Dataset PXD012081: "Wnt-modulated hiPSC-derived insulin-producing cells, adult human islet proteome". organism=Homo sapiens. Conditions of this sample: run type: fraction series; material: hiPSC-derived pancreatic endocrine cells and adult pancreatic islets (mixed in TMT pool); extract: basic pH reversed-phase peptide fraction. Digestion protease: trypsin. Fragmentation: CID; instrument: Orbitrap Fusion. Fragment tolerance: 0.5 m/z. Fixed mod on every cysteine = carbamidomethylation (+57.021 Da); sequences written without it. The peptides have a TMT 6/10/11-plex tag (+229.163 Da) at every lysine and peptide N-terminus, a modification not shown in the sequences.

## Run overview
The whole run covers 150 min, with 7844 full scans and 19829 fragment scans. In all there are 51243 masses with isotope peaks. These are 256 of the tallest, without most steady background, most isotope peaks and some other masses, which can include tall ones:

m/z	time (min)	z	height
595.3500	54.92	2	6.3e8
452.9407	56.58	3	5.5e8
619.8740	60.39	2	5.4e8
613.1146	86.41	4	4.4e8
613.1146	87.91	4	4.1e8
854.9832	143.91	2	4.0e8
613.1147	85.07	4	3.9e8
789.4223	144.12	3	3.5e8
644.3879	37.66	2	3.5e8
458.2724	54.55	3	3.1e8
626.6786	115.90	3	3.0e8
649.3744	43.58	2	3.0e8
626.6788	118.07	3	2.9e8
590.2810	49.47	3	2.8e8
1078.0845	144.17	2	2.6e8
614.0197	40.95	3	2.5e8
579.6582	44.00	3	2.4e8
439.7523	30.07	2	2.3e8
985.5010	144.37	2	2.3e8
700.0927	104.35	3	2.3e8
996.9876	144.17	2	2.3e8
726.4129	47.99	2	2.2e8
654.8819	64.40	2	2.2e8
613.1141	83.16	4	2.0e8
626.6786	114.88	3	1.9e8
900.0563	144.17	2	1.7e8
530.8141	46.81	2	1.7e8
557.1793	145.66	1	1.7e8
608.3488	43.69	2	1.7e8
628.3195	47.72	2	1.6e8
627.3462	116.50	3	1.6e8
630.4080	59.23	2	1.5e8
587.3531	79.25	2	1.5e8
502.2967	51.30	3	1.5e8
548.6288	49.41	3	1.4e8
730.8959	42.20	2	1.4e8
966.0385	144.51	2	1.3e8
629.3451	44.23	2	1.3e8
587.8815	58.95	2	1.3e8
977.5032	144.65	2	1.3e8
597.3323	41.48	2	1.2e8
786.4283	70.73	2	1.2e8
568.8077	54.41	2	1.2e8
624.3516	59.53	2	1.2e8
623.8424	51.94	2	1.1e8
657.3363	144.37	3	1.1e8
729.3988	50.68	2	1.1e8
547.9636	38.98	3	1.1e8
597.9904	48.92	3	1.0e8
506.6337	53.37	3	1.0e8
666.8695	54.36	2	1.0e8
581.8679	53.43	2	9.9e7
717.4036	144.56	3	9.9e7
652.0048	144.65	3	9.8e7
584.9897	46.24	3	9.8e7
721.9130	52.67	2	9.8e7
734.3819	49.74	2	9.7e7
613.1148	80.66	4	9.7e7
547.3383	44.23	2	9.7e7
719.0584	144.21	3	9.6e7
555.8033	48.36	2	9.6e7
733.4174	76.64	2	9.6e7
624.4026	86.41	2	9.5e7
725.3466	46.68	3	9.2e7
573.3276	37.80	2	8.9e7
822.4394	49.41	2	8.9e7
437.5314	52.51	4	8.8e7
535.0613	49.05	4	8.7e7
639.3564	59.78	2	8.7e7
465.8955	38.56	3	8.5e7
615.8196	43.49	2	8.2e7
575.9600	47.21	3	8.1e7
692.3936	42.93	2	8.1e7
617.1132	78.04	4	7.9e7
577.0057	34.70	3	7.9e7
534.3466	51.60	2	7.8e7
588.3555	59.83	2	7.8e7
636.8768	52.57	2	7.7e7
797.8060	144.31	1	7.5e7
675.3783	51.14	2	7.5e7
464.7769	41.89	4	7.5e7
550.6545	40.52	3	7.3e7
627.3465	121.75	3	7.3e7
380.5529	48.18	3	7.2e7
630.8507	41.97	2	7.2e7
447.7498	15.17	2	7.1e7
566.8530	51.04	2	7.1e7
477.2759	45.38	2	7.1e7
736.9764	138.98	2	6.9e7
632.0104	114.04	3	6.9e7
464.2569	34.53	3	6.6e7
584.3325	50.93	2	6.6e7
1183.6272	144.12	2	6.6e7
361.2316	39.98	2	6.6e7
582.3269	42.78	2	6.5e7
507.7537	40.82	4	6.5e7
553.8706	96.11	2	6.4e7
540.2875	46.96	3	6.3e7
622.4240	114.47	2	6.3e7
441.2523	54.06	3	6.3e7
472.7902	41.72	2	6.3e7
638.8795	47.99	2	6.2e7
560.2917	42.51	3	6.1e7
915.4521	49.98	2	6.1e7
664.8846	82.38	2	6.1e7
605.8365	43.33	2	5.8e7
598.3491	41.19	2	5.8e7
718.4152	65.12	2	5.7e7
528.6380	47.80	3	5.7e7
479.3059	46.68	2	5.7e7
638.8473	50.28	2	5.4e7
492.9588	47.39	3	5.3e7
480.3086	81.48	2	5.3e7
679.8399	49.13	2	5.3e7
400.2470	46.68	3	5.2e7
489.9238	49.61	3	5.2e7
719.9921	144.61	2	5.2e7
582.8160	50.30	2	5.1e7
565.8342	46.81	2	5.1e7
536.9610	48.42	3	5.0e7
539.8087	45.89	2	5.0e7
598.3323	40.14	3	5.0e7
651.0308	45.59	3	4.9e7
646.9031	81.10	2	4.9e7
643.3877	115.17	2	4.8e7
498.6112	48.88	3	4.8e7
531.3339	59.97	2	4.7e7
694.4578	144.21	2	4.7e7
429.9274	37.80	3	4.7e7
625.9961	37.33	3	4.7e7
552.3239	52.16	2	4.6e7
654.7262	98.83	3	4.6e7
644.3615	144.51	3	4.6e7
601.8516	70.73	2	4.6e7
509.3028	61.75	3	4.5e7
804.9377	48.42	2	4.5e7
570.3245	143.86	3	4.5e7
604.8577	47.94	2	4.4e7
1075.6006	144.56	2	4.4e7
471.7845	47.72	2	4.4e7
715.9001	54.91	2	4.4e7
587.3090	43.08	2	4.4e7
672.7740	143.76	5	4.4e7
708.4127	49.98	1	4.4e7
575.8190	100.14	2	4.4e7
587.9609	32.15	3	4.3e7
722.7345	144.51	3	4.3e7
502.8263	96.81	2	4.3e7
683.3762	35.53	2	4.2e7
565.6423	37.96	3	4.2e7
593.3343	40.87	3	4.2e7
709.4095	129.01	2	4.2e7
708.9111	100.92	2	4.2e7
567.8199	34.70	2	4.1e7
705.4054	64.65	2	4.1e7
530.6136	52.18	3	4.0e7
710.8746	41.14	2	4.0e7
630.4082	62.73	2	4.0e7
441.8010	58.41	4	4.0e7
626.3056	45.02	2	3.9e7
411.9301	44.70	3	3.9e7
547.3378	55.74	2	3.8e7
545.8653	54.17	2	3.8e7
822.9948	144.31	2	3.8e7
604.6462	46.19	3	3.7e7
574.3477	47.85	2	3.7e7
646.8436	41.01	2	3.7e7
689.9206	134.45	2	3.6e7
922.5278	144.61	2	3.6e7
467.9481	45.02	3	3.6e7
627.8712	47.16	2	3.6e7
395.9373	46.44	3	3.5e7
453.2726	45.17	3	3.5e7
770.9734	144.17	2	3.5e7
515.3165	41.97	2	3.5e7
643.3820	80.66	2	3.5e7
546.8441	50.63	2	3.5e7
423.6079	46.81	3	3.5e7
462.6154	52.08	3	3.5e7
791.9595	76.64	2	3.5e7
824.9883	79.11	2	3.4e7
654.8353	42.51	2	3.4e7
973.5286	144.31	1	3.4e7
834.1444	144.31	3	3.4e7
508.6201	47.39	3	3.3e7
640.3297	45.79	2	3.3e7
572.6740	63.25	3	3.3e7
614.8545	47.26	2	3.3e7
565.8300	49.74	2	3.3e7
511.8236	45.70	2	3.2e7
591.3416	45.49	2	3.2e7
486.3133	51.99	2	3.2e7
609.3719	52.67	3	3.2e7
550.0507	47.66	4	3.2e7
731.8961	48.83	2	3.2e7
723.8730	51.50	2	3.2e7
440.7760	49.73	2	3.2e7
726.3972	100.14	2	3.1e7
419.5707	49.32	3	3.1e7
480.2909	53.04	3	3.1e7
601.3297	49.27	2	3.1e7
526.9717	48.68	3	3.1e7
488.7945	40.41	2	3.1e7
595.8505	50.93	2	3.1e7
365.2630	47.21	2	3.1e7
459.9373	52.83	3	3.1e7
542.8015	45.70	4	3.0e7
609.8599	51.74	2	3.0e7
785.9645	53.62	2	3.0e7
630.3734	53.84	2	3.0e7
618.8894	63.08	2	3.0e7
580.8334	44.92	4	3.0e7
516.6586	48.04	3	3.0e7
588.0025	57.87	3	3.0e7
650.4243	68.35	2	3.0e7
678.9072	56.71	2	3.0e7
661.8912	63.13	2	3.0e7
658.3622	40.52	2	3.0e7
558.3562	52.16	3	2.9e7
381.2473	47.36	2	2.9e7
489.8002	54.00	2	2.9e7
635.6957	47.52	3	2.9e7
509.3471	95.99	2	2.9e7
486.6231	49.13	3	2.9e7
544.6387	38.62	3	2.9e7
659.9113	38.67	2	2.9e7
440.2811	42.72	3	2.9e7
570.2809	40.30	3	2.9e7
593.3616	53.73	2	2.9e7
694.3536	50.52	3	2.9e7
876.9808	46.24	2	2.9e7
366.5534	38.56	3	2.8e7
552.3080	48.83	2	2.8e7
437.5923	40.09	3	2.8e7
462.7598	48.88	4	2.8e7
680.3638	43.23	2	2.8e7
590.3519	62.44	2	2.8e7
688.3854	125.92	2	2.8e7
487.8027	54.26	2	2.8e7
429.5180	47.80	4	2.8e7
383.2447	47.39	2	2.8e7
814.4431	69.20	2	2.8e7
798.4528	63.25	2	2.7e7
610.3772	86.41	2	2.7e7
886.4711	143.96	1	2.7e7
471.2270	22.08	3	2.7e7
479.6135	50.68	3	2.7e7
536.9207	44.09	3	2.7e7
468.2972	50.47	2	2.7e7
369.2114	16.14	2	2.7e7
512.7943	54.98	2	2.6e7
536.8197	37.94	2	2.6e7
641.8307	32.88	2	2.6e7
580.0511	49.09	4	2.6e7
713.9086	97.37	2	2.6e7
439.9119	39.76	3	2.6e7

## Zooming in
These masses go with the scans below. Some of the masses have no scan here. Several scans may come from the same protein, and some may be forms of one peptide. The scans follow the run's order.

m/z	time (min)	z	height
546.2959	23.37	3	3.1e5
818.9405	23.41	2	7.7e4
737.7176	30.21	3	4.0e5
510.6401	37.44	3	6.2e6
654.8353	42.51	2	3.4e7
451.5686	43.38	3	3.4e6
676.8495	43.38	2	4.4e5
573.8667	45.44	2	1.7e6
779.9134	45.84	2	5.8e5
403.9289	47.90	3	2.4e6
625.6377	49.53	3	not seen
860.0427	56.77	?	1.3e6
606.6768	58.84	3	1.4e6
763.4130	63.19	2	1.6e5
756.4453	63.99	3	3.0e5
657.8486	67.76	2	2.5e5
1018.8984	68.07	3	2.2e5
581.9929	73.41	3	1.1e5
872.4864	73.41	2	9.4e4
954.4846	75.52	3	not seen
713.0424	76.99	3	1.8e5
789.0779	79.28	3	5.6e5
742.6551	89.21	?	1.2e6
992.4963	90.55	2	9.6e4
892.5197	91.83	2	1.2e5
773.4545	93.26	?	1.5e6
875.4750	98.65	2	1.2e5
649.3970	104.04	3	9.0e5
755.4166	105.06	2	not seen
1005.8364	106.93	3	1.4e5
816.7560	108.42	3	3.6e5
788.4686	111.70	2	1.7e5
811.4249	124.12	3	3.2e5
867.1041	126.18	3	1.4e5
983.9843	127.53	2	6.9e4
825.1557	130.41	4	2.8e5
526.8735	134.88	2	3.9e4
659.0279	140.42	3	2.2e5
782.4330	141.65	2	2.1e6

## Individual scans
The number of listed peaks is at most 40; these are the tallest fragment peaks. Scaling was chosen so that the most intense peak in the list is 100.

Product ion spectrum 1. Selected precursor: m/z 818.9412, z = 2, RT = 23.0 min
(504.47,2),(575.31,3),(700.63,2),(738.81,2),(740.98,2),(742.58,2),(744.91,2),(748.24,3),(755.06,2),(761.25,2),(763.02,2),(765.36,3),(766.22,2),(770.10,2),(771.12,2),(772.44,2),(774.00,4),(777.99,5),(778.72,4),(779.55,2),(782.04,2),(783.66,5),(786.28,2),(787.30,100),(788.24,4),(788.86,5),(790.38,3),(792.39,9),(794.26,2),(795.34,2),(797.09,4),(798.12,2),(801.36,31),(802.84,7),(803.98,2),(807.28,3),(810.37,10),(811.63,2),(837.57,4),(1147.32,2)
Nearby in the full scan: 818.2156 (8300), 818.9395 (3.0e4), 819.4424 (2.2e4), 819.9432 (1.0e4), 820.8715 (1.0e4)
First choice: NM(ox)SQEQVAQK
Certainty: 0.90
Fragment matches: 575.31 (y3)

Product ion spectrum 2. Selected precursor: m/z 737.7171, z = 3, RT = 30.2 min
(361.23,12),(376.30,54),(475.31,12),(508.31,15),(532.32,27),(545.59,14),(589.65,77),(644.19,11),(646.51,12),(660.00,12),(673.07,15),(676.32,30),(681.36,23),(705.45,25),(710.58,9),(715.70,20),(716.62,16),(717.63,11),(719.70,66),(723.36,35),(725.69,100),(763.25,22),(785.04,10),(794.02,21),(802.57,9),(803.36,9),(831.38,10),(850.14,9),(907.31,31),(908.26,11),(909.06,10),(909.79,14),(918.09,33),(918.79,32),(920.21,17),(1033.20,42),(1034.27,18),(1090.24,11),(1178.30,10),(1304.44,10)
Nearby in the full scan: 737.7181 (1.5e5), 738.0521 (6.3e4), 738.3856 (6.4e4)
First choice: GSEAM(ox)AAGLCAGQCILK
Certainty: 0.60
Fragment matches: 376.30 (y1), 1178.30 (y8), 589.65 (y8^2+), 646.51 (y9^2+), 710.58 (y11^2+), 361.23 (b5^2+), 920.21 (b8), 1033.20 (b9), 725.69 (b13^2+), 918.09 (b16^2+), 508.31 (b9-H2O^2+), 1034.27 (b9 isotope)

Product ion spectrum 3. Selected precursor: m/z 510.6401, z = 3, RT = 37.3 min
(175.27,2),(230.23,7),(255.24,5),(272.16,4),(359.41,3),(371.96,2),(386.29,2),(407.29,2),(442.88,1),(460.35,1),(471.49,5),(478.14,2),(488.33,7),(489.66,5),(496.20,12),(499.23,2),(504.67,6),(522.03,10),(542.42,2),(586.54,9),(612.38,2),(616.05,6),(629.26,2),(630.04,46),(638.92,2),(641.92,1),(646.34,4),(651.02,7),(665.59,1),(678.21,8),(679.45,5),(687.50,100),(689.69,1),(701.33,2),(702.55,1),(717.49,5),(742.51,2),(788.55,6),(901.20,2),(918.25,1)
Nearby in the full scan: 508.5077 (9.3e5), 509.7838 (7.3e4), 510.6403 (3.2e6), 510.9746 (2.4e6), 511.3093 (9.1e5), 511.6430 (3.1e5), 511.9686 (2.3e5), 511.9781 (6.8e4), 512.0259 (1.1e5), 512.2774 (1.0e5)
First choice: EETGAALKPR
Certainty: 0.99
Fragment matches: 371.96 (y4^2+), 471.49 (y7^2+), 522.03 (y8^2+), 586.54 (y9^2+), 488.33 (b2), 646.34 (b4), 717.49 (b5), 788.55 (b6), 630.04 (b8^2+), 255.24 (y2-NH3), 612.38 (y3-NH3)

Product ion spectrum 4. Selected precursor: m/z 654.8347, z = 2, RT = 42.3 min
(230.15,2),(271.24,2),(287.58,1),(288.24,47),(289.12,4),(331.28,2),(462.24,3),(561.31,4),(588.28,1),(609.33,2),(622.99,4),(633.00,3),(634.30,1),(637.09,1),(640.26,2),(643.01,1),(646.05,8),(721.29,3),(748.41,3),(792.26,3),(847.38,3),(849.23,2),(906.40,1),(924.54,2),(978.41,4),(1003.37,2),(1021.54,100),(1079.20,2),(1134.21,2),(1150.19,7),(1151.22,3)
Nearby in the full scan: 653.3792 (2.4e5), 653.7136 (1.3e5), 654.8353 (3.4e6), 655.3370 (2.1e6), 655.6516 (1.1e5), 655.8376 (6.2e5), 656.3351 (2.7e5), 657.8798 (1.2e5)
First choice: TMVCAGGDIR
Certainty: 0.99
Fragment matches: 288.24 (y2), 748.41 (y7), 847.38 (y8), 978.41 (y9), 462.24 (b2), 561.31 (b3), 721.29 (b4), 792.26 (b5), 906.40 (b7), 1021.54 (b8), 271.24 (y2-NH3), 1003.37 (b8-H2O), 646.05 (precursor-H2O^2+)

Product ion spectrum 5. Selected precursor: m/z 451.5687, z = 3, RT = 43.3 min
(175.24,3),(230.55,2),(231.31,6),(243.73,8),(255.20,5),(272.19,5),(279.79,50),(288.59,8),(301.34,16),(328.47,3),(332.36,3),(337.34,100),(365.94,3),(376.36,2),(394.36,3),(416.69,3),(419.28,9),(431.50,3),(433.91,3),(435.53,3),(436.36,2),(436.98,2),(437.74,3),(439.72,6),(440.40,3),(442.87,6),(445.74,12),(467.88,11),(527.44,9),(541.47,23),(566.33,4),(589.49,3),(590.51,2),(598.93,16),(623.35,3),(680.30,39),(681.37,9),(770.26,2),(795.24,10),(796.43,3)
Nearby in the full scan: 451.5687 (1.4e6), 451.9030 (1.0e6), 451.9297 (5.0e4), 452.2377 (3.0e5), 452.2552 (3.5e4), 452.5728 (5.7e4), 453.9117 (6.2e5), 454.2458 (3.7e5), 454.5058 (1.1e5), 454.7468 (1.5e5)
First choice: RGDDGGFFPR
Certainty: 0.99
Fragment matches: 175.24 (y1), 272.19 (y2), 419.28 (y3), 566.33 (y4), 623.35 (y5), 680.30 (y6), 795.24 (y7), 279.79 (b3^2+), 337.34 (b4^2+), 394.36 (b6^2+), 467.88 (b7^2+), 541.47 (b8^2+), 255.20 (y2-NH3), 445.74 (precursor-H2O^3+), 681.37 (y6 isotope), 796.43 (y7 isotope)

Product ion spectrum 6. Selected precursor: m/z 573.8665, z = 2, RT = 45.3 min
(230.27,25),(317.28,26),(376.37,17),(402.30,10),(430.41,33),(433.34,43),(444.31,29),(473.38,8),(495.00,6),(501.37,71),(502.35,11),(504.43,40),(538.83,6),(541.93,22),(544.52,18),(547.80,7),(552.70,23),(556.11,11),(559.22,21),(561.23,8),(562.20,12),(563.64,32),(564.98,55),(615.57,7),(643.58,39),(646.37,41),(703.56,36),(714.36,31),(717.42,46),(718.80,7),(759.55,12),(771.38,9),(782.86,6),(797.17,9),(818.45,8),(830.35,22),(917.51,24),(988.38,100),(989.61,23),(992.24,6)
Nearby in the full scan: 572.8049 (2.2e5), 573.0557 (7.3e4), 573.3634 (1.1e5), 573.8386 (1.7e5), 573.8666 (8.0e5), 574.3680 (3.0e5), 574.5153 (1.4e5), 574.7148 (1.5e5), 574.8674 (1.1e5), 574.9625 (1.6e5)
First choice: SLAAAAGK
Certainty: 0.90
Fragment matches: 376.37 (y1), 433.34 (y2), 504.43 (y3), 646.37 (y5), 717.42 (y6), 830.35 (y7), 317.28 (b1), 430.41 (b2), 501.37 (b3), 643.58 (b5), 714.36 (b6), 771.38 (b7), 402.30 (a2), 473.38 (a3), 615.57 (a5), 564.98 (precursor-H2O^2+), 502.35 (b3 isotope)

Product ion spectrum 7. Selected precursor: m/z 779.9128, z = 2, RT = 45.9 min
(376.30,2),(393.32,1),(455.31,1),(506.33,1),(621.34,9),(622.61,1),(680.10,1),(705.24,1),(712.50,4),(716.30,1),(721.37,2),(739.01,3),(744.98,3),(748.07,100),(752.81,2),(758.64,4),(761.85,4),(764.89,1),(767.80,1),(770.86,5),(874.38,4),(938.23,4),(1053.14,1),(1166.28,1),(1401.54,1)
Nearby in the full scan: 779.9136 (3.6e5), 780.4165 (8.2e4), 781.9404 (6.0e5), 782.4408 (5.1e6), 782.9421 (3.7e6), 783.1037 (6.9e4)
First choice: YLDSAM(ox)QEK
Certainty: 0.90
Fragment matches: 376.30 (y1), 938.23 (y6), 506.33 (b2), 621.34 (b3), 770.86 (precursor-H2O^2+)

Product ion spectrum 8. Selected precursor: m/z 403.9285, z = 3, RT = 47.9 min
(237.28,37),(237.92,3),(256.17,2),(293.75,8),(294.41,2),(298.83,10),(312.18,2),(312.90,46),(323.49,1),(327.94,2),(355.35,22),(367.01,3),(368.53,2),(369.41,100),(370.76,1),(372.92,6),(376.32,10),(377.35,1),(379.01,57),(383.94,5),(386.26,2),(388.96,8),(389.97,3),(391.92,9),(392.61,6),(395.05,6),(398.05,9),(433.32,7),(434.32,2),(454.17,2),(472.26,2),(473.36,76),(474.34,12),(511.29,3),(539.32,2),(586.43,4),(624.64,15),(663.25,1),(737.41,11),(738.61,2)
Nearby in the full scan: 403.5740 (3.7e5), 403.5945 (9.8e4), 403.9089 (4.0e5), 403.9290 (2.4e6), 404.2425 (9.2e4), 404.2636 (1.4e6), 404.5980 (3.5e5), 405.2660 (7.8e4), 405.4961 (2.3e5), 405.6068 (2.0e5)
First choice: SHGLLPK
Certainty: 0.98
Fragment matches: 376.32 (y1), 473.36 (y2), 237.28 (y2^2+), 586.43 (y3), 293.75 (y3^2+), 379.01 (y5^2+), 298.83 (y6^3+), 511.29 (b3), 256.17 (b3^2+), 312.90 (b4^2+), 737.41 (b5), 369.41 (b5^2+), 398.05 (precursor-H2O^3+), 377.35 (y1 isotope), 474.34 (y2 isotope), 738.61 (b5 isotope)

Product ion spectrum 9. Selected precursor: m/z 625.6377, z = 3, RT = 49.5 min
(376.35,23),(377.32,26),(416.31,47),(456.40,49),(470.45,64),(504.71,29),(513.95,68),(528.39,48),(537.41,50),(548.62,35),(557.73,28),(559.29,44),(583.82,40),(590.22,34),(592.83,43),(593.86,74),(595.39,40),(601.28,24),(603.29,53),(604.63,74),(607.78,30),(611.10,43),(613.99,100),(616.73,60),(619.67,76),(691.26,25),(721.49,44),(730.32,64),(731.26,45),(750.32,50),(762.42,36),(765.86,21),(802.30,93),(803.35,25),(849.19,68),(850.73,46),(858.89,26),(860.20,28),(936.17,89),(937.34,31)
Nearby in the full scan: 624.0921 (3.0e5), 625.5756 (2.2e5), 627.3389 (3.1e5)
First choice: FPEQAHSSACDALGR
Certainty: 0.99
Fragment matches: 416.31 (y4), 691.26 (y6), 762.42 (y7), 849.19 (y8), 936.17 (y9), 537.41 (y10^2+), 750.32 (y14^2+), 377.32 (b1), 603.29 (b3), 802.30 (b5), 513.95 (b7^2+), 557.73 (b8^2+), 592.83 (b9^2+), 730.32 (b11^2+), 765.86 (b12^2+), 850.73 (b14^2+), 504.71 (b7-H2O^2+), 619.67 (precursor-H2O^3+), 803.35 (b5 isotope), 937.34 (y9 isotope)

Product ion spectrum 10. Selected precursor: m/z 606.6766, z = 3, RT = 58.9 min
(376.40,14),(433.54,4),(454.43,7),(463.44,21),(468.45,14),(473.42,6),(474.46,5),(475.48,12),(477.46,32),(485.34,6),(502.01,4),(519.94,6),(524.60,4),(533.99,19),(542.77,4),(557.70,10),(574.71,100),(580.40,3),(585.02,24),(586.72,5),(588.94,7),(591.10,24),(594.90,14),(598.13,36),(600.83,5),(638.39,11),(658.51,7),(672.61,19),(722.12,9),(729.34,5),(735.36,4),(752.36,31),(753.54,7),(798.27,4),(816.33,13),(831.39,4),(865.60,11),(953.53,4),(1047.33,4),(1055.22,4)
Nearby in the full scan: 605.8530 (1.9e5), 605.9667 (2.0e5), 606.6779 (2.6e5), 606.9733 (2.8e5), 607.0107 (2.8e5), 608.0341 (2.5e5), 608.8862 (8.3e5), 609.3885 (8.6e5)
First choice: ELEQSHINYVK
Certainty: 0.99
Fragment matches: 376.40 (y1), 475.48 (y2), 638.39 (y3), 752.36 (y4), 865.60 (y5), 433.54 (y5^2+), 502.01 (y6^2+), 729.34 (b4), 816.33 (b5), 953.53 (b6), 477.46 (b6^2+), 533.99 (b7^2+), 591.10 (b8^2+), 672.61 (b9^2+), 722.12 (b10^2+), 735.36 (y4-NH3), 454.43 (b2-H2O), 468.45 (b6-H2O^2+), 753.54 (y4 isotope)

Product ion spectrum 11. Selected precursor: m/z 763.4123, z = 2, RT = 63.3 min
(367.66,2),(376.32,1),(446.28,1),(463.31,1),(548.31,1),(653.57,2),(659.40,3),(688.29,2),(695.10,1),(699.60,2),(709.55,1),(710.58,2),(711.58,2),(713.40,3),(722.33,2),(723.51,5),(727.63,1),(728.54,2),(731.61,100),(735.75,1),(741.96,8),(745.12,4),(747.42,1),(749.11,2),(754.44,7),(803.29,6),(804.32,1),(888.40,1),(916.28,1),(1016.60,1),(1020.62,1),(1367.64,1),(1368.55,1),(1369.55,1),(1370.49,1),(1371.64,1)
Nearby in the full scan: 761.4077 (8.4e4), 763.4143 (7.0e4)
First choice: SELEDIM(ox)SK
Certainty: 0.90
Fragment matches: 723.51 (y4), 803.29 (b5), 754.44 (precursor-H2O^2+), 804.32 (b5 isotope)

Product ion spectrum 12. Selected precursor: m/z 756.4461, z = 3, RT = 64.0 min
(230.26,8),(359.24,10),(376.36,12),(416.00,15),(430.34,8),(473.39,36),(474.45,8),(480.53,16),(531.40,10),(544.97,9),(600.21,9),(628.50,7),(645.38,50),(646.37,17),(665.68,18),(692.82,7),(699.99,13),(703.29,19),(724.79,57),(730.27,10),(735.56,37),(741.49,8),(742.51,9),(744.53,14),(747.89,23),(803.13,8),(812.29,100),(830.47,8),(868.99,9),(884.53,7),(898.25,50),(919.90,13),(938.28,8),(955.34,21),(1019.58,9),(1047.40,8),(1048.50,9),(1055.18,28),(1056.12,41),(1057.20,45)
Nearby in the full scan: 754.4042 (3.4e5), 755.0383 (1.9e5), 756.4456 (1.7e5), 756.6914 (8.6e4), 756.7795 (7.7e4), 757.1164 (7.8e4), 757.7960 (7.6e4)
First choice: EATNPPVIQEEKPK
Certainty: 0.99
Fragment matches: 376.36 (y1), 473.39 (y2), 416.00 (y3^2+), 480.53 (y4^2+), 544.97 (y5^2+), 665.68 (y7^2+), 812.29 (y10^2+), 868.99 (y11^2+), 919.90 (y12^2+), 955.34 (y13^2+), 359.24 (b1), 430.34 (b2), 531.40 (b3), 645.38 (b4), 742.51 (b5), 898.25 (b12^2+), 803.13 (y10-H2O^2+), 628.50 (b4-NH3), 474.45 (y2 isotope), 646.37 (b4 isotope)

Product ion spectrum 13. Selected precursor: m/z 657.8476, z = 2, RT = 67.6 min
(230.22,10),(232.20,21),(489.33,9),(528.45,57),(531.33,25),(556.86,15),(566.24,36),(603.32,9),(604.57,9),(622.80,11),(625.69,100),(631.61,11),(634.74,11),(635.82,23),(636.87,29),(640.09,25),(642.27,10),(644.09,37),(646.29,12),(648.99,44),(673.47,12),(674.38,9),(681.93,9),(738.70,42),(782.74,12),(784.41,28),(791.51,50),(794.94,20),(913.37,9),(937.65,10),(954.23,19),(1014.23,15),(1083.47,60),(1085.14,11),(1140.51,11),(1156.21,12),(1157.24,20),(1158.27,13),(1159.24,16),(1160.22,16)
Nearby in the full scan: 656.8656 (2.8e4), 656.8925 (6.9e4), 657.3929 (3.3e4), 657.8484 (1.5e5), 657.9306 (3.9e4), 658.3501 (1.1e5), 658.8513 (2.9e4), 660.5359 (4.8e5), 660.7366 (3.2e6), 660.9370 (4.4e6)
First choice: ATELFYEGR
Certainty: 0.99
Fragment matches: 232.20 (y2), 784.41 (y6), 913.37 (y7), 1014.23 (y8), 531.33 (b3), 644.09 (b4), 791.51 (b5), 1083.47 (b7), 1140.51 (b8), 648.99 (precursor-H2O^2+)

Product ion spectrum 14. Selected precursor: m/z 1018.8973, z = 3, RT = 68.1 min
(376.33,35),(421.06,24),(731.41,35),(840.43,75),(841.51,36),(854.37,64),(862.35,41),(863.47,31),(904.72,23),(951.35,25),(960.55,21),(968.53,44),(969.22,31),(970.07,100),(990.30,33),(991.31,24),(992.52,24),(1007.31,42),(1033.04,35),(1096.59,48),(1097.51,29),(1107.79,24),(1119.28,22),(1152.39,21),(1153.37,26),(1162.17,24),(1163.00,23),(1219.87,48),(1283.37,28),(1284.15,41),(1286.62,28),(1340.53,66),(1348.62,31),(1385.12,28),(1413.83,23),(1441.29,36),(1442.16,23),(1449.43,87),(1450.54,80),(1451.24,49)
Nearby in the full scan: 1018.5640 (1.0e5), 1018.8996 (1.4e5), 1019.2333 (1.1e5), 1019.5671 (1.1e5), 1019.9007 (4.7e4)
First choice: GPVKPTGGPGGGGTQTQQQMNQLK picked at isotope +1
Certainty: 0.60
Also possible: GPVKPTGGPGGGGTQTQQQMN(deam)QLK (0.20); GPVKPTGGPGGGGTQTQQ(deam)QMNQLK (0.05)
Fragment matches, assuming the first: 376.33 (y1), 731.41 (y4), 862.35 (y5), 990.30 (y6), 951.35 (y16^2+), 1107.79 (y20^2+), 1286.62 (y21^2+), 840.43 (b4), 421.06 (b4^2+), 1152.39 (b8), 854.37 (b15^2+), 904.72 (b16^2+), 968.53 (b17^2+), 1033.04 (b18^2+), 1096.59 (b19^2+), 1162.17 (b20^2+), 1283.37 (b22^2+), 1153.37 (b20-H2O^2+ or b20-NH3^2+), 841.51 (b4 isotope), 991.31 (y6 isotope)

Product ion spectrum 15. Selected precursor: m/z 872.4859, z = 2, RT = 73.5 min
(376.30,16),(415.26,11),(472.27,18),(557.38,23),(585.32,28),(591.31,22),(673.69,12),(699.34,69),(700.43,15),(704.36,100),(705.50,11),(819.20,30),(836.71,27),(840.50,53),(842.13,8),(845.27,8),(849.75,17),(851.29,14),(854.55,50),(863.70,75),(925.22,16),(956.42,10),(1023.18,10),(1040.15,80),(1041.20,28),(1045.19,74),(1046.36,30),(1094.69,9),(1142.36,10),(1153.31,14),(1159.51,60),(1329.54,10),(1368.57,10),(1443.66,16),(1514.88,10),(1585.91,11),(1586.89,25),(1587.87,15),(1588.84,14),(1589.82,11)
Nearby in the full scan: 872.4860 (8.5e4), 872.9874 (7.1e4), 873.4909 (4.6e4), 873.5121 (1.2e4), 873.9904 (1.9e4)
First choice: ANGINPEDLSQK
Certainty: 0.99
Fragment matches: 376.30 (y1), 591.31 (y3), 704.36 (y4), 819.20 (y5), 1045.19 (y7), 1159.51 (y8), 1329.54 (y10), 1443.66 (y11), 415.26 (b2), 472.27 (b3), 585.32 (b4), 699.34 (b5), 925.22 (b7), 1040.15 (b8), 1153.31 (b9), 1368.57 (b11), 557.38 (a4), 863.70 (precursor-H2O^2+), 700.43 (b5 isotope), 705.50 (y4 isotope), 1041.20 (b8 isotope), 1046.36 (y7 isotope)

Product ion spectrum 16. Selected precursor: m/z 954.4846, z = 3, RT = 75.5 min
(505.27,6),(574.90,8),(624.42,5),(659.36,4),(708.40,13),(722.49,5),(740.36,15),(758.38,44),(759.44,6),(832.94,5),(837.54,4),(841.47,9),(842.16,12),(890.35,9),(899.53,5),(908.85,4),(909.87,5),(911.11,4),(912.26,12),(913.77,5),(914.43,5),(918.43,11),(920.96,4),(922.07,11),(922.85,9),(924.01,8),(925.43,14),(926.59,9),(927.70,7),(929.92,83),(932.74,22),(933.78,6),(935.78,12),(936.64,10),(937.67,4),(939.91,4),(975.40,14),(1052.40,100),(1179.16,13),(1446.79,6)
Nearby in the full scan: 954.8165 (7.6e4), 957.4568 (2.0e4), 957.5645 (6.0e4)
First choice: QTISVPGPP(ox)GPP(ox)GPP(ox)GPP(ox)GTM(ox)GASSGVR
Certainty: 0.20
Also possible: QTISVPGPP(ox)GPP(ox)GPP(ox)GP(ox)P(ox)GTMGASSGVR (0.10)
Fragment matches, assuming the first: 505.27 (y5), 574.90 (y12^2+), 708.40 (y15^2+), 842.16 (y18^2+), 975.40 (y21^2+), 1052.40 (y23^2+), 659.36 (b4), 758.38 (b5), 912.26 (b7), 1446.79 (b13), 1179.16 (b23^2+), 832.94 (y18-H2O^2+), 740.36 (b5-H2O), 837.54 (b6-H2O), 759.44 (b5 isotope)

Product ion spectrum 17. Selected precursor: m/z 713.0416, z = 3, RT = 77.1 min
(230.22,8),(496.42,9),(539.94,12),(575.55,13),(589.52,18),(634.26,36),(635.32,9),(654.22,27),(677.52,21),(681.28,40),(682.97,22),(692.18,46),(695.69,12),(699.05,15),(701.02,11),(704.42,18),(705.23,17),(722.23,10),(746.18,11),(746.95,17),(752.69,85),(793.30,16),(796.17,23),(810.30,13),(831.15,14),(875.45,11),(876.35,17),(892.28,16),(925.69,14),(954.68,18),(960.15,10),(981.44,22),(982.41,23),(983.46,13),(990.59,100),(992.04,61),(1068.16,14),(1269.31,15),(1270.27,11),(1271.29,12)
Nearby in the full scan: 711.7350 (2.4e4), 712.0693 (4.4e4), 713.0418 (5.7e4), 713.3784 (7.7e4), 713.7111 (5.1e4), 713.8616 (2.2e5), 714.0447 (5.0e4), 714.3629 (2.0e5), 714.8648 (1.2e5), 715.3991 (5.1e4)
First choice: CEDKSVENAVCVLR
Certainty: 0.99
Fragment matches: 752.69 (y11^2+), 810.30 (y12^2+), 634.26 (b3), 496.42 (b4^2+), 539.94 (b5^2+), 589.52 (b6^2+), 654.22 (b7^2+), 796.17 (b10^2+), 876.35 (b11^2+), 925.69 (b12^2+), 982.41 (b13^2+), 635.32 (b3 isotope)

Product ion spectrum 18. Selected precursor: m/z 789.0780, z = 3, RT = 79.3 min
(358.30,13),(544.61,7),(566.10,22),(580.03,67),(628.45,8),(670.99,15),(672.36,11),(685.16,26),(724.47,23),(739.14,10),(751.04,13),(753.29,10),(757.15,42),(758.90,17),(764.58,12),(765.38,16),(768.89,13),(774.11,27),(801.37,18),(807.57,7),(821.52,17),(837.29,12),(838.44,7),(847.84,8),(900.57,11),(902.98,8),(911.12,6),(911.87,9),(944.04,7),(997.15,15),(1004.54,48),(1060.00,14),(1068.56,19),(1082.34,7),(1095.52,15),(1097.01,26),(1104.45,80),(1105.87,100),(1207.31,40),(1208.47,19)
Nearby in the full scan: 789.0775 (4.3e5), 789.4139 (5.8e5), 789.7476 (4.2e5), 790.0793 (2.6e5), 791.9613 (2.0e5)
First choice: QWQEKPLCLGTSGSCR
Certainty: 0.99
Fragment matches: 566.10 (y5), 837.29 (y8), 997.15 (y9), 1207.31 (y11), 847.84 (y13^2+), 911.87 (y14^2+), 1004.54 (y15^2+), 358.30 (b1), 672.36 (b3), 801.37 (b4), 580.03 (b5^2+), 628.45 (b6^2+), 685.16 (b7^2+), 765.38 (b8^2+), 821.52 (b9^2+), 900.57 (b11^2+), 944.04 (b12^2+), 1208.47 (y11 isotope)

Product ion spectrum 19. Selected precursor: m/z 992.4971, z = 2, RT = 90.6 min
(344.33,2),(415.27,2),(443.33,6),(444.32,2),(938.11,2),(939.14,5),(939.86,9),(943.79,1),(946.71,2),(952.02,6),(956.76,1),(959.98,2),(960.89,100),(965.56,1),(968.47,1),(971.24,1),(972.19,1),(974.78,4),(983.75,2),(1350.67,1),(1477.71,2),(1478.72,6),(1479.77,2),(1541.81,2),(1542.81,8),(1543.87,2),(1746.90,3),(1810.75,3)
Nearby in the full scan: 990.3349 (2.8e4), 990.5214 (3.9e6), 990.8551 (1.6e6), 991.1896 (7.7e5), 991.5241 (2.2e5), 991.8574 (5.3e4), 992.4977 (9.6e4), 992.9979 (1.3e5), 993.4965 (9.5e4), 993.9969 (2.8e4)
First choice: NVPCGTSGGVM(ox)IYIDR
Certainty: 0.60
Fragment matches: 1541.81 (y14), 344.33 (b1), 443.33 (b2), 965.56 (y8-NH3), 415.27 (a2), 983.75 (precursor-H2O^2+), 444.32 (b2 isotope)

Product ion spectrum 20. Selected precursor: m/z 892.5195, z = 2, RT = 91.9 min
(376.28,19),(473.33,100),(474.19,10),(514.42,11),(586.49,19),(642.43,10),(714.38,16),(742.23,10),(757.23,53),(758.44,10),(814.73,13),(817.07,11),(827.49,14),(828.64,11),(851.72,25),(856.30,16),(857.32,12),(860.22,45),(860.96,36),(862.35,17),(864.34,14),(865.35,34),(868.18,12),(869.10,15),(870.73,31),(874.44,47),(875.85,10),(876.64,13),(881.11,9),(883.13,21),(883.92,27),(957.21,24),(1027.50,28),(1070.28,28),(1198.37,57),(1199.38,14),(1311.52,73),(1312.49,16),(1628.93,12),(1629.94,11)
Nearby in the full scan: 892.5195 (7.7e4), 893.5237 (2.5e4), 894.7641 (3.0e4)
First choice: GVQQDEALQLPK
Certainty: 0.99
Fragment matches: 376.28 (y1), 473.33 (y2), 586.49 (y3), 714.38 (y4), 827.49 (y5), 1027.50 (y7), 642.43 (b4), 757.23 (b5), 957.21 (b7), 1070.28 (b8), 1198.37 (b9), 1311.52 (b10), 868.18 (b6-H2O), 514.42 (y7^2+ or b3), 474.19 (y2 isotope), 1199.38 (b9 isotope), 1312.49 (b10 isotope)

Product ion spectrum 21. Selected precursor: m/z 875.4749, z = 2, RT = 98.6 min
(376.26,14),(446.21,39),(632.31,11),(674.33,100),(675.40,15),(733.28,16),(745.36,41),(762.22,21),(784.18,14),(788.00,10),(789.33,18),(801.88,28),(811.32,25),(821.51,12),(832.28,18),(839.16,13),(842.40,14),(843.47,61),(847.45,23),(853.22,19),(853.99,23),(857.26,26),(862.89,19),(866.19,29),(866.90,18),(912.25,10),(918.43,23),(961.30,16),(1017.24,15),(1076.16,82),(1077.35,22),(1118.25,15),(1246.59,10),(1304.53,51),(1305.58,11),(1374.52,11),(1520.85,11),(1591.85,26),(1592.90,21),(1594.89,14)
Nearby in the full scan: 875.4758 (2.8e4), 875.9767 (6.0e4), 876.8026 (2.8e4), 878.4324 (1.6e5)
First choice: TDWTVEDGLQK
Certainty: 0.99
Fragment matches: 376.26 (y1), 674.33 (y4), 789.33 (y5), 918.43 (y6), 1304.53 (y9), 446.21 (b2), 632.31 (b3), 733.28 (b4), 832.28 (b5), 961.30 (b6), 1246.59 (b9), 1374.52 (b10), 866.19 (precursor-H2O^2+), 675.40 (y4 isotope), 1305.58 (y9 isotope)

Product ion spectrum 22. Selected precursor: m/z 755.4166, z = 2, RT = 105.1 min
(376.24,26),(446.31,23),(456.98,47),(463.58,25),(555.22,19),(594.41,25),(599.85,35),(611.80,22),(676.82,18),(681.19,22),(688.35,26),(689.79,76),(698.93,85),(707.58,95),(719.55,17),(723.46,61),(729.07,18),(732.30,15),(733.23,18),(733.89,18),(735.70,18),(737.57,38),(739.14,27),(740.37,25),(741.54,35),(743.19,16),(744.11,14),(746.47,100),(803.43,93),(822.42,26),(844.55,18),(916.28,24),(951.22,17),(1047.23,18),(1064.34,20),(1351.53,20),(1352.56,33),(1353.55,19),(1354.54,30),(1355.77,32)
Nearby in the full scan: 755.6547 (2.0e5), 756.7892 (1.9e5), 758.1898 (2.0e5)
First choice: SELEDIMSK
Certainty: 0.99
Fragment matches: 376.24 (y1), 594.41 (y3), 707.58 (y4), 822.42 (y5), 446.31 (b2), 688.35 (b4), 803.43 (b5), 916.28 (b6), 746.47 (precursor-H2O^2+)

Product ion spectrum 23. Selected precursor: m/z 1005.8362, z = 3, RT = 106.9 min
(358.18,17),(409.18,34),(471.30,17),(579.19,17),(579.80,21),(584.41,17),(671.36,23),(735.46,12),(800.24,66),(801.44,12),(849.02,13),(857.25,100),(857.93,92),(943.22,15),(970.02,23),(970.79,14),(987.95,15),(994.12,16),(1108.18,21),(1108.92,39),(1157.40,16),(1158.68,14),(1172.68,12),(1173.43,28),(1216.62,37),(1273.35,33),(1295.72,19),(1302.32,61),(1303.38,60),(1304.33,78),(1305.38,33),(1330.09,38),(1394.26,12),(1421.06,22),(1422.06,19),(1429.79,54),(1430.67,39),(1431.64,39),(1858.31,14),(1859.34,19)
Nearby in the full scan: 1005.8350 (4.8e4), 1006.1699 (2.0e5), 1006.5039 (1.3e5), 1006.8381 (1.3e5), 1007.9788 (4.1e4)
First choice: QLISEKPSQEDGNTTEEFDSFR
Certainty: 0.99
Fragment matches: 409.18 (y3), 800.24 (y6), 1302.32 (y11), 1216.62 (y19^2+), 1273.35 (y20^2+), 1330.09 (y21^2+), 358.18 (b1), 471.30 (b2), 584.41 (b3), 579.80 (b6^2+), 735.46 (b9^2+), 857.25 (b11^2+), 943.22 (b13^2+), 1304.33 (b19^2+), 1421.06 (b21^2+), 671.36 (b4 or y5), 1108.18 (y17^2+ or b16^2+), 1172.68 (y18^2+ or b17^2+), 801.44 (y6 isotope), 1303.38 (y11 isotope)

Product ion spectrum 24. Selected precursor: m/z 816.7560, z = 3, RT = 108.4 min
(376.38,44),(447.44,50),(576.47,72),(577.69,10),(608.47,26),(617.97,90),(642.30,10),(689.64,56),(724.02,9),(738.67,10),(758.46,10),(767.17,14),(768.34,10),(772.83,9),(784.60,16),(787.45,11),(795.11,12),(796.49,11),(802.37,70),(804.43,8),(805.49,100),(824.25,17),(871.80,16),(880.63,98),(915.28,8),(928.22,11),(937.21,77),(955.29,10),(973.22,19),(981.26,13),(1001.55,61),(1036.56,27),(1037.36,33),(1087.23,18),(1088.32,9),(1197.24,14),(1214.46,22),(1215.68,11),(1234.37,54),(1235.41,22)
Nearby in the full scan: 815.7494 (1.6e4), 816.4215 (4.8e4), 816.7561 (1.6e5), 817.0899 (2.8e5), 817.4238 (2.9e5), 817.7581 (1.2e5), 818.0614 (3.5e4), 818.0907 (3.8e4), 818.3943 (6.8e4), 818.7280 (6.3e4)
First choice: GQM(ox)DQPANM(ox)PDSILLEAK
Certainty: 0.99
Fragment matches: 376.38 (y1), 447.44 (y2), 576.47 (y3), 689.64 (y4), 802.37 (y5), 738.67 (y11^2+), 805.49 (b5), 1234.37 (b9), 617.97 (b9^2+), 724.02 (b11^2+), 767.17 (b12^2+), 824.25 (b13^2+), 880.63 (b14^2+), 937.21 (b15^2+), 1001.55 (b16^2+), 1037.36 (b17^2+), 787.45 (b5-H2O), 955.29 (b7-H2O), 758.46 (b12-H2O^2+), 928.22 (b15-H2O^2+), 1235.41 (b9 isotope)

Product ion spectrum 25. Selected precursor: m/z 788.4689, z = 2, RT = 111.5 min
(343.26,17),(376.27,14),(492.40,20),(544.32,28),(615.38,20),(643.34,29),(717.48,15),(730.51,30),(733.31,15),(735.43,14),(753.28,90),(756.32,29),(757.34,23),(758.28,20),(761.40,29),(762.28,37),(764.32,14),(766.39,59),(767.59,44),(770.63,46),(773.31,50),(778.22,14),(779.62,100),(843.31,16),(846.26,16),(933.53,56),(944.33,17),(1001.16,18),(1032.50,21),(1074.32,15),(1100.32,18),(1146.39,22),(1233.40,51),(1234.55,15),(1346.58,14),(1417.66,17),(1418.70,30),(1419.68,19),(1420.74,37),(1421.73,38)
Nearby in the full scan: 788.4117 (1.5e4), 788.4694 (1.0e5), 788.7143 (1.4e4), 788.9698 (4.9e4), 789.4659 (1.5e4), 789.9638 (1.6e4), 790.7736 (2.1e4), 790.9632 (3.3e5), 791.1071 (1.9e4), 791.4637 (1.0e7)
First choice: LSNVSLTGVSTIR
Certainty: 0.99
Fragment matches: 733.31 (y7), 846.26 (y8), 933.53 (y9), 1032.50 (y10), 1146.39 (y11), 1233.40 (y12), 343.26 (b1), 544.32 (b3), 643.34 (b4), 730.51 (b5), 843.31 (b6), 944.33 (b7), 615.38 (a4), 779.62 (precursor-H2O^2+), 1234.55 (y12 isotope)

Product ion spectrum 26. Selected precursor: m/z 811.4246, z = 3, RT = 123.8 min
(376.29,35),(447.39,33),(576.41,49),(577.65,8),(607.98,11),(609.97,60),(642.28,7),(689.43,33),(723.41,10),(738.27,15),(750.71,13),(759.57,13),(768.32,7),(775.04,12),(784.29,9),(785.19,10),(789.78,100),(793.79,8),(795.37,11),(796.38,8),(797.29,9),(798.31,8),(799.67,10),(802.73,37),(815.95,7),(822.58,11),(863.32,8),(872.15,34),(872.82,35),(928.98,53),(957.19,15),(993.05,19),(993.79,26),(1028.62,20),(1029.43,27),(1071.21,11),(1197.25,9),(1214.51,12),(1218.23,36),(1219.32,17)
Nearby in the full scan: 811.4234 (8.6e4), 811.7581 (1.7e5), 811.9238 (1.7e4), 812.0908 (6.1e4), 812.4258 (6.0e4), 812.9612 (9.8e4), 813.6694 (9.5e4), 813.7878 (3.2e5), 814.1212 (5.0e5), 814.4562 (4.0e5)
Against scan 24, the neutral mass is about 15.99 Da lighter. The peaks in common include that scan's y1, y2, y3, y4, y5 and y11^2+. Moved by the same mass, divided by the ion's charge: that scan's b9^2+ to 609.97, b12^2+ to 759.57, b13^2+ to 815.95, b14^2+ to 872.82, b15^2+ to 928.98.
First choice: GQMDQPANM(ox)PDSILLEAK
Certainty: 0.98
Fragment matches: 376.29 (y1), 447.39 (y2), 576.41 (y3), 689.43 (y4), 802.73 (y5), 1214.51 (y9), 607.98 (y9^2+), 738.27 (y11^2+), 822.58 (y13^2+), 609.97 (b9^2+), 759.57 (b12^2+), 815.95 (b13^2+), 872.82 (b14^2+), 928.98 (b15^2+), 993.79 (b16^2+), 1029.43 (b17^2+), 863.32 (b14-H2O^2+)

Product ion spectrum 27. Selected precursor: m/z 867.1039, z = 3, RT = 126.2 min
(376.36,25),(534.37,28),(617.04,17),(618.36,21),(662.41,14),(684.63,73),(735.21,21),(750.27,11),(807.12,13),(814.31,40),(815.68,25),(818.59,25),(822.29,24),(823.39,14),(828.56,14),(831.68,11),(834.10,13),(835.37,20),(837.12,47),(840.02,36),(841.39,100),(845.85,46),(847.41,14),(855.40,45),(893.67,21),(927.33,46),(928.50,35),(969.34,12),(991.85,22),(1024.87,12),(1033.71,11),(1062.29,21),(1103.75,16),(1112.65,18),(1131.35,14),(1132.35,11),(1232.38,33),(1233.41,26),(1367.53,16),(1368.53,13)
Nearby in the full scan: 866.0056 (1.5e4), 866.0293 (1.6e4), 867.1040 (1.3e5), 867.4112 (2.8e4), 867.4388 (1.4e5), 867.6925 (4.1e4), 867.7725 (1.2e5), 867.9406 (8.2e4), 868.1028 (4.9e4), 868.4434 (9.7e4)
First choice: LQM(ox)PVLGM(ox)TPADDFCQGTK
Certainty: 0.99
Fragment matches: 376.36 (y1), 534.37 (y3), 662.41 (y4), 822.29 (y5), 969.34 (y6), 1367.53 (y10), 684.63 (y10^2+), 735.21 (y11^2+), 837.12 (y13^2+), 893.67 (y14^2+), 991.85 (y16^2+), 618.36 (b3), 814.31 (b5), 927.33 (b6), 1131.35 (b8), 1232.38 (b9), 617.04 (b9^2+), 815.68 (b13^2+), 1033.71 (b16^2+), 1062.29 (b17^2+), 1112.65 (b18^2+), 823.39 (y5 isotope), 928.50 (b6 isotope), 1132.35 (b8 isotope), 1233.41 (b9 isotope), 1368.53 (y10 isotope)

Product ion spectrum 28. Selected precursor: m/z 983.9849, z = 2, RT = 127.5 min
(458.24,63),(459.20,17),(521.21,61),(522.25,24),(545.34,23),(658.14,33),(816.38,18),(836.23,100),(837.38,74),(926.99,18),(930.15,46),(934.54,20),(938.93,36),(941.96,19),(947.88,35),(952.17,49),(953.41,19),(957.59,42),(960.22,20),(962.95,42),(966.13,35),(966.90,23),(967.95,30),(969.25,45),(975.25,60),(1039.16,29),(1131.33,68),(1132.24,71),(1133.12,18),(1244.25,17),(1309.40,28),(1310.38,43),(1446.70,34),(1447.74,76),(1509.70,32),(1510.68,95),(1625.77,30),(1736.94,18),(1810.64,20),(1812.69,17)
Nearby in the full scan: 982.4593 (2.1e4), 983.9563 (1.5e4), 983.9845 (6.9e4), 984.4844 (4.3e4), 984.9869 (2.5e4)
First choice: IDSLGTLSDLSDCEGR
Certainty: 0.90
Fragment matches: 521.21 (y4), 836.23 (y7), 1309.40 (y12), 1509.70 (y14), 458.24 (b2), 545.34 (b3), 658.14 (b4), 816.38 (b6), 1131.33 (b9), 1446.70 (b12), 975.25 (precursor-H2O^2+), 459.20 (b2 isotope), 522.25 (y4 isotope)

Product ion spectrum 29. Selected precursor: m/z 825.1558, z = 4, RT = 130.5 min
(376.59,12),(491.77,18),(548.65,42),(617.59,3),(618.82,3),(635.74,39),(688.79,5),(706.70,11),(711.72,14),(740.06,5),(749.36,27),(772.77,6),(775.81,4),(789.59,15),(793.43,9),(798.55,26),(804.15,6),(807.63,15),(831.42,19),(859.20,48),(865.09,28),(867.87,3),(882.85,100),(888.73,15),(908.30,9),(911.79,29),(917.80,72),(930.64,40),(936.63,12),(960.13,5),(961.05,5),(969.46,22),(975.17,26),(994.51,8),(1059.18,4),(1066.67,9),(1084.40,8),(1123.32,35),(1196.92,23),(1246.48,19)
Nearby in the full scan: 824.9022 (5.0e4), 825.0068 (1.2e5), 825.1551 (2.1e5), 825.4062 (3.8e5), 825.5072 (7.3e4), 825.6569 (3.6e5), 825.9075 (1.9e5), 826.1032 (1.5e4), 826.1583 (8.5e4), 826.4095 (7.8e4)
First choice: GHGDSVDQLCWHPSNPDLFVTASGDK
Certainty: 0.90
Fragment matches: 376.59 (y1), 491.77 (y2), 548.65 (y3), 635.74 (y4), 706.70 (y5), 807.63 (y6), 1066.67 (b17^2+), 711.72 (b17^3+), 1123.32 (b18^2+), 749.36 (b18^3+), 1196.92 (b19^2+), 1246.48 (b20^2+), 865.09 (b21^3+), 917.80 (b23^3+), 975.17 (b25^3+), 617.59 (y4-H2O), 688.79 (y5-H2O), 789.59 (y6-H2O), 888.73 (y7-H2O or b22^3+)

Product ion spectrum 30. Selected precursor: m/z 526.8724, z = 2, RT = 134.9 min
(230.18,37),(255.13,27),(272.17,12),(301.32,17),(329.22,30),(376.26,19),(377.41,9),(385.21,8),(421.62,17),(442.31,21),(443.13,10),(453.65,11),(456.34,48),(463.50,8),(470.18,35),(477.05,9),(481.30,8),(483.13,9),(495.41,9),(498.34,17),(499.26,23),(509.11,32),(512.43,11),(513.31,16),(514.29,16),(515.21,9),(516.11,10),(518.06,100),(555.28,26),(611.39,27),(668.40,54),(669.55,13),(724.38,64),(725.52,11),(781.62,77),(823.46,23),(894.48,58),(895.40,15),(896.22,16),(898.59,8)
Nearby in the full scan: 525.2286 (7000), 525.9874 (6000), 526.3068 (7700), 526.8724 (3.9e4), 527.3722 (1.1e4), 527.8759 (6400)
First choice: VLLLLPR
Certainty: 0.75
Also possible: VILILPR (0.10); VILLLPR (0.10)
Fragment matches, assuming the first: 272.17 (y2), 385.21 (y3), 498.34 (y4), 611.39 (y5), 724.38 (y6), 329.22 (b1), 442.31 (b2), 555.28 (b3), 668.40 (b4), 781.62 (b5), 255.13 (y2-NH3), 481.30 (y4-NH3), 301.32 (a1), 518.06 (precursor-H2O^2+), 669.55 (b4 isotope), 725.52 (y6 isotope)

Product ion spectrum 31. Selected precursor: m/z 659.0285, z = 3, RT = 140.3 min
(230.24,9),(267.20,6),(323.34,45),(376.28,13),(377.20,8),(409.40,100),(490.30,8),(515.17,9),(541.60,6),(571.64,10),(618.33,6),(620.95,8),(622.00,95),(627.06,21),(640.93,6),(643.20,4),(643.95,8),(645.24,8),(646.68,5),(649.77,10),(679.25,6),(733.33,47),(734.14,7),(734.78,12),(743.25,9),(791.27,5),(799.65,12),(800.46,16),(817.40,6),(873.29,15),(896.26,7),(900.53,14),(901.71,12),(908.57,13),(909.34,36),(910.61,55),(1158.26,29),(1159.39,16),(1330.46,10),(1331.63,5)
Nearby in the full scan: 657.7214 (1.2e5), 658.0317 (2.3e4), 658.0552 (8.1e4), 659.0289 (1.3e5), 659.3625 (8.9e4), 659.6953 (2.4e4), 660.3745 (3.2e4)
First choice: FLQDYFDGN(deam)LKR
Certainty: 0.90
Fragment matches: 323.34 (y3^2+), 817.40 (y5), 409.40 (y5^2+), 622.00 (y8^2+), 679.25 (y9^2+), 743.25 (y10^2+), 799.65 (y11^2+), 490.30 (b2), 618.33 (b3), 733.33 (b4), 896.26 (b5), 1330.46 (b9), 734.78 (y10-NH3^2+ or y10-H2O^2+), 734.14 (b4 isotope), 1331.63 (b9 isotope)

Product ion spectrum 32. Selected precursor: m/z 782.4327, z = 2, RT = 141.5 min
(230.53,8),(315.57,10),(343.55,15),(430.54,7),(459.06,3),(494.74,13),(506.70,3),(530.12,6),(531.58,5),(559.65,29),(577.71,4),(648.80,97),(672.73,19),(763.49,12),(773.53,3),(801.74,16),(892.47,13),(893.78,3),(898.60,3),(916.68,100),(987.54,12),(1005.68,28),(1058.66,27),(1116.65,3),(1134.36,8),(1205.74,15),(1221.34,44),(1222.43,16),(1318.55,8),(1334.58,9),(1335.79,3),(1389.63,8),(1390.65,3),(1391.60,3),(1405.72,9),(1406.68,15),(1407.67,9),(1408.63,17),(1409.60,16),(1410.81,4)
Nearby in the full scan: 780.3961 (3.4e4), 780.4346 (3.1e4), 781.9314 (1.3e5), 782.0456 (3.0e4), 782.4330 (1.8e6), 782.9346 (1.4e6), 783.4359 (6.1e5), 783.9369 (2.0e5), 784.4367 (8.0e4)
First choice: ISEIEDAAFLAR
Certainty: 0.99
Fragment matches: 648.80 (y6), 763.49 (y7), 892.47 (y8), 1005.68 (y9), 1221.34 (y11), 343.55 (b1), 430.54 (b2), 672.73 (b4), 801.74 (b5), 916.68 (b6), 987.54 (b7), 1058.66 (b8), 1205.74 (b9), 1389.63 (b11), 1116.65 (y10-H2O), 898.60 (b6-H2O), 315.57 (a1), 531.58 (a3), 1222.43 (y11 isotope), 1390.65 (b11 isotope)

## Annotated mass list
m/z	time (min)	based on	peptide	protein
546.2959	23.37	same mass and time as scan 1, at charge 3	NM(ox)SQEQVAQK	EARS2
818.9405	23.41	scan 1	NM(ox)SQEQVAQK	EARS2
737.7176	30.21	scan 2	GSEAM(ox)AAGLCAGQCILK (uncertain)	PREX1, if the peptide is right
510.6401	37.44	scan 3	EETGAALKPR	COL18A1
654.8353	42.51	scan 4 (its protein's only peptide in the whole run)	TMVCAGGDIR	CELA3B (rests on one peptide)
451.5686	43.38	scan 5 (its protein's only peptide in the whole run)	RGDDGGFFPR	TM9SF1 (rests on one peptide)
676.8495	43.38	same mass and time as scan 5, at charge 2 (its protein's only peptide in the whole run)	RGDDGGFFPR	TM9SF1 (rests on one peptide)
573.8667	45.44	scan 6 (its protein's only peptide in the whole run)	SLAAAAGK	SST (rests on one peptide)
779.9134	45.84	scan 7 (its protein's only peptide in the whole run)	YLDSAM(ox)QEK	CLIC3 (rests on one peptide)
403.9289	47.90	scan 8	SHGLLPK	PREX1
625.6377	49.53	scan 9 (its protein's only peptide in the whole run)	FPEQAHSSACDALGR	WDTC1 (rests on one peptide)
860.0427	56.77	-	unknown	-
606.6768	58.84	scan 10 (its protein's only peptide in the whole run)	ELEQSHINYVK	GCC2 (rests on one peptide)
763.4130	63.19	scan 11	SELEDIM(ox)SK	PREX1
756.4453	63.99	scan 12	EATNPPVIQEEKPK	PDIA3
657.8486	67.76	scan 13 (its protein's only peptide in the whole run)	ATELFYEGR	KDM8 (rests on one peptide)
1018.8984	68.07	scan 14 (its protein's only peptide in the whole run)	GPVKPTGGPGGGGTQTQQQMNQLK picked at isotope +1 (modification uncertain)	DDX6 (rests on one peptide)
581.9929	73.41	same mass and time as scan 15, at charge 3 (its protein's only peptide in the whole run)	ANGINPEDLSQK	APBA1 (or a close relative) (rests on one peptide)
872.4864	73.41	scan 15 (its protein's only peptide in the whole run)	ANGINPEDLSQK	APBA1 (or a close relative) (rests on one peptide)
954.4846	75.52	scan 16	QTISVPGPP(ox)GPP(ox)GPP(ox)GPP(ox)GTM(ox)GASSGVR (only a guess)	COL18A1, if the peptide is right
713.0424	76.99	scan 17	CEDKSVENAVCVLR	PKP3
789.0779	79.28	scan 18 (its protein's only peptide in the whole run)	QWQEKPLCLGTSGSCR	HHIP (rests on one peptide)
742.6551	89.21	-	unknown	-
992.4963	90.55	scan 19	NVPCGTSGGVM(ox)IYIDR (uncertain)	ERLIN1, if the peptide is right
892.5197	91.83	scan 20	GVQQDEALQLPK	MTO1
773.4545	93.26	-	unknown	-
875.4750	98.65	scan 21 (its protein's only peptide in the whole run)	TDWTVEDGLQK	HPS3 (rests on one peptide)
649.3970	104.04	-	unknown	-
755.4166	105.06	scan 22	SELEDIMSK	PREX1
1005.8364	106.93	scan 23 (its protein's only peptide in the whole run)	QLISEKPSQEDGNTTEEFDSFR	CAMLG (rests on one peptide)
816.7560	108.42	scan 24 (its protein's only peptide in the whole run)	GQM(ox)DQPANM(ox)PDSILLEAK	POGZ (rests on one peptide)
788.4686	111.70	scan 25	LSNVSLTGVSTIR	PRKD1
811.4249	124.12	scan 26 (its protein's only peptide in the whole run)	GQMDQPANM(ox)PDSILLEAK	POGZ (rests on one peptide)
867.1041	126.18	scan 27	LQM(ox)PVLGM(ox)TPADDFCQGTK	DPYSL4
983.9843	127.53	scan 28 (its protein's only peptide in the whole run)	IDSLGTLSDLSDCEGR	KMT2B (rests on one peptide)
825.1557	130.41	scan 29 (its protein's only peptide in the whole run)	GHGDSVDQLCWHPSNPDLFVTASGDK	THOC3 (rests on one peptide)
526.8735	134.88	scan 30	VLLLLPR (I or L uncertain)	MTO1 (or a close relative)
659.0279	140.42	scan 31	FLQDYFDGN(deam)LKR	PDIA3
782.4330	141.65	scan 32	ISEIEDAAFLAR	ERLIN1 (or a close relative)

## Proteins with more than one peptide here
- Scans 8, 11 and 22: 2 peptides of Phosphatidylinositol 3,4,5-trisphosphate-dependent Rac exchanger 1 protein (PREX1, Q8TCU6). These scans cover residues 505-513 and 1605-1611 of its 1659 residues. Scan 2 may belong here too.
- Scans 12 and 31: 2 peptides of Protein disulfide-isomerase A3 (PDIA3, P30101). These scans cover residues 352-363 and 483-496 of its 505 residues.
- Scans 20 and 30: 2 peptides of 5-taurinomethyluridine-[tRNA] synthase subunit MTO1, mitochondrial (MTO1, Q9Y2Z2). These scans cover residues 379-385 and 626-637 of its 717 residues. 1 of the peptides could also come from a close relative.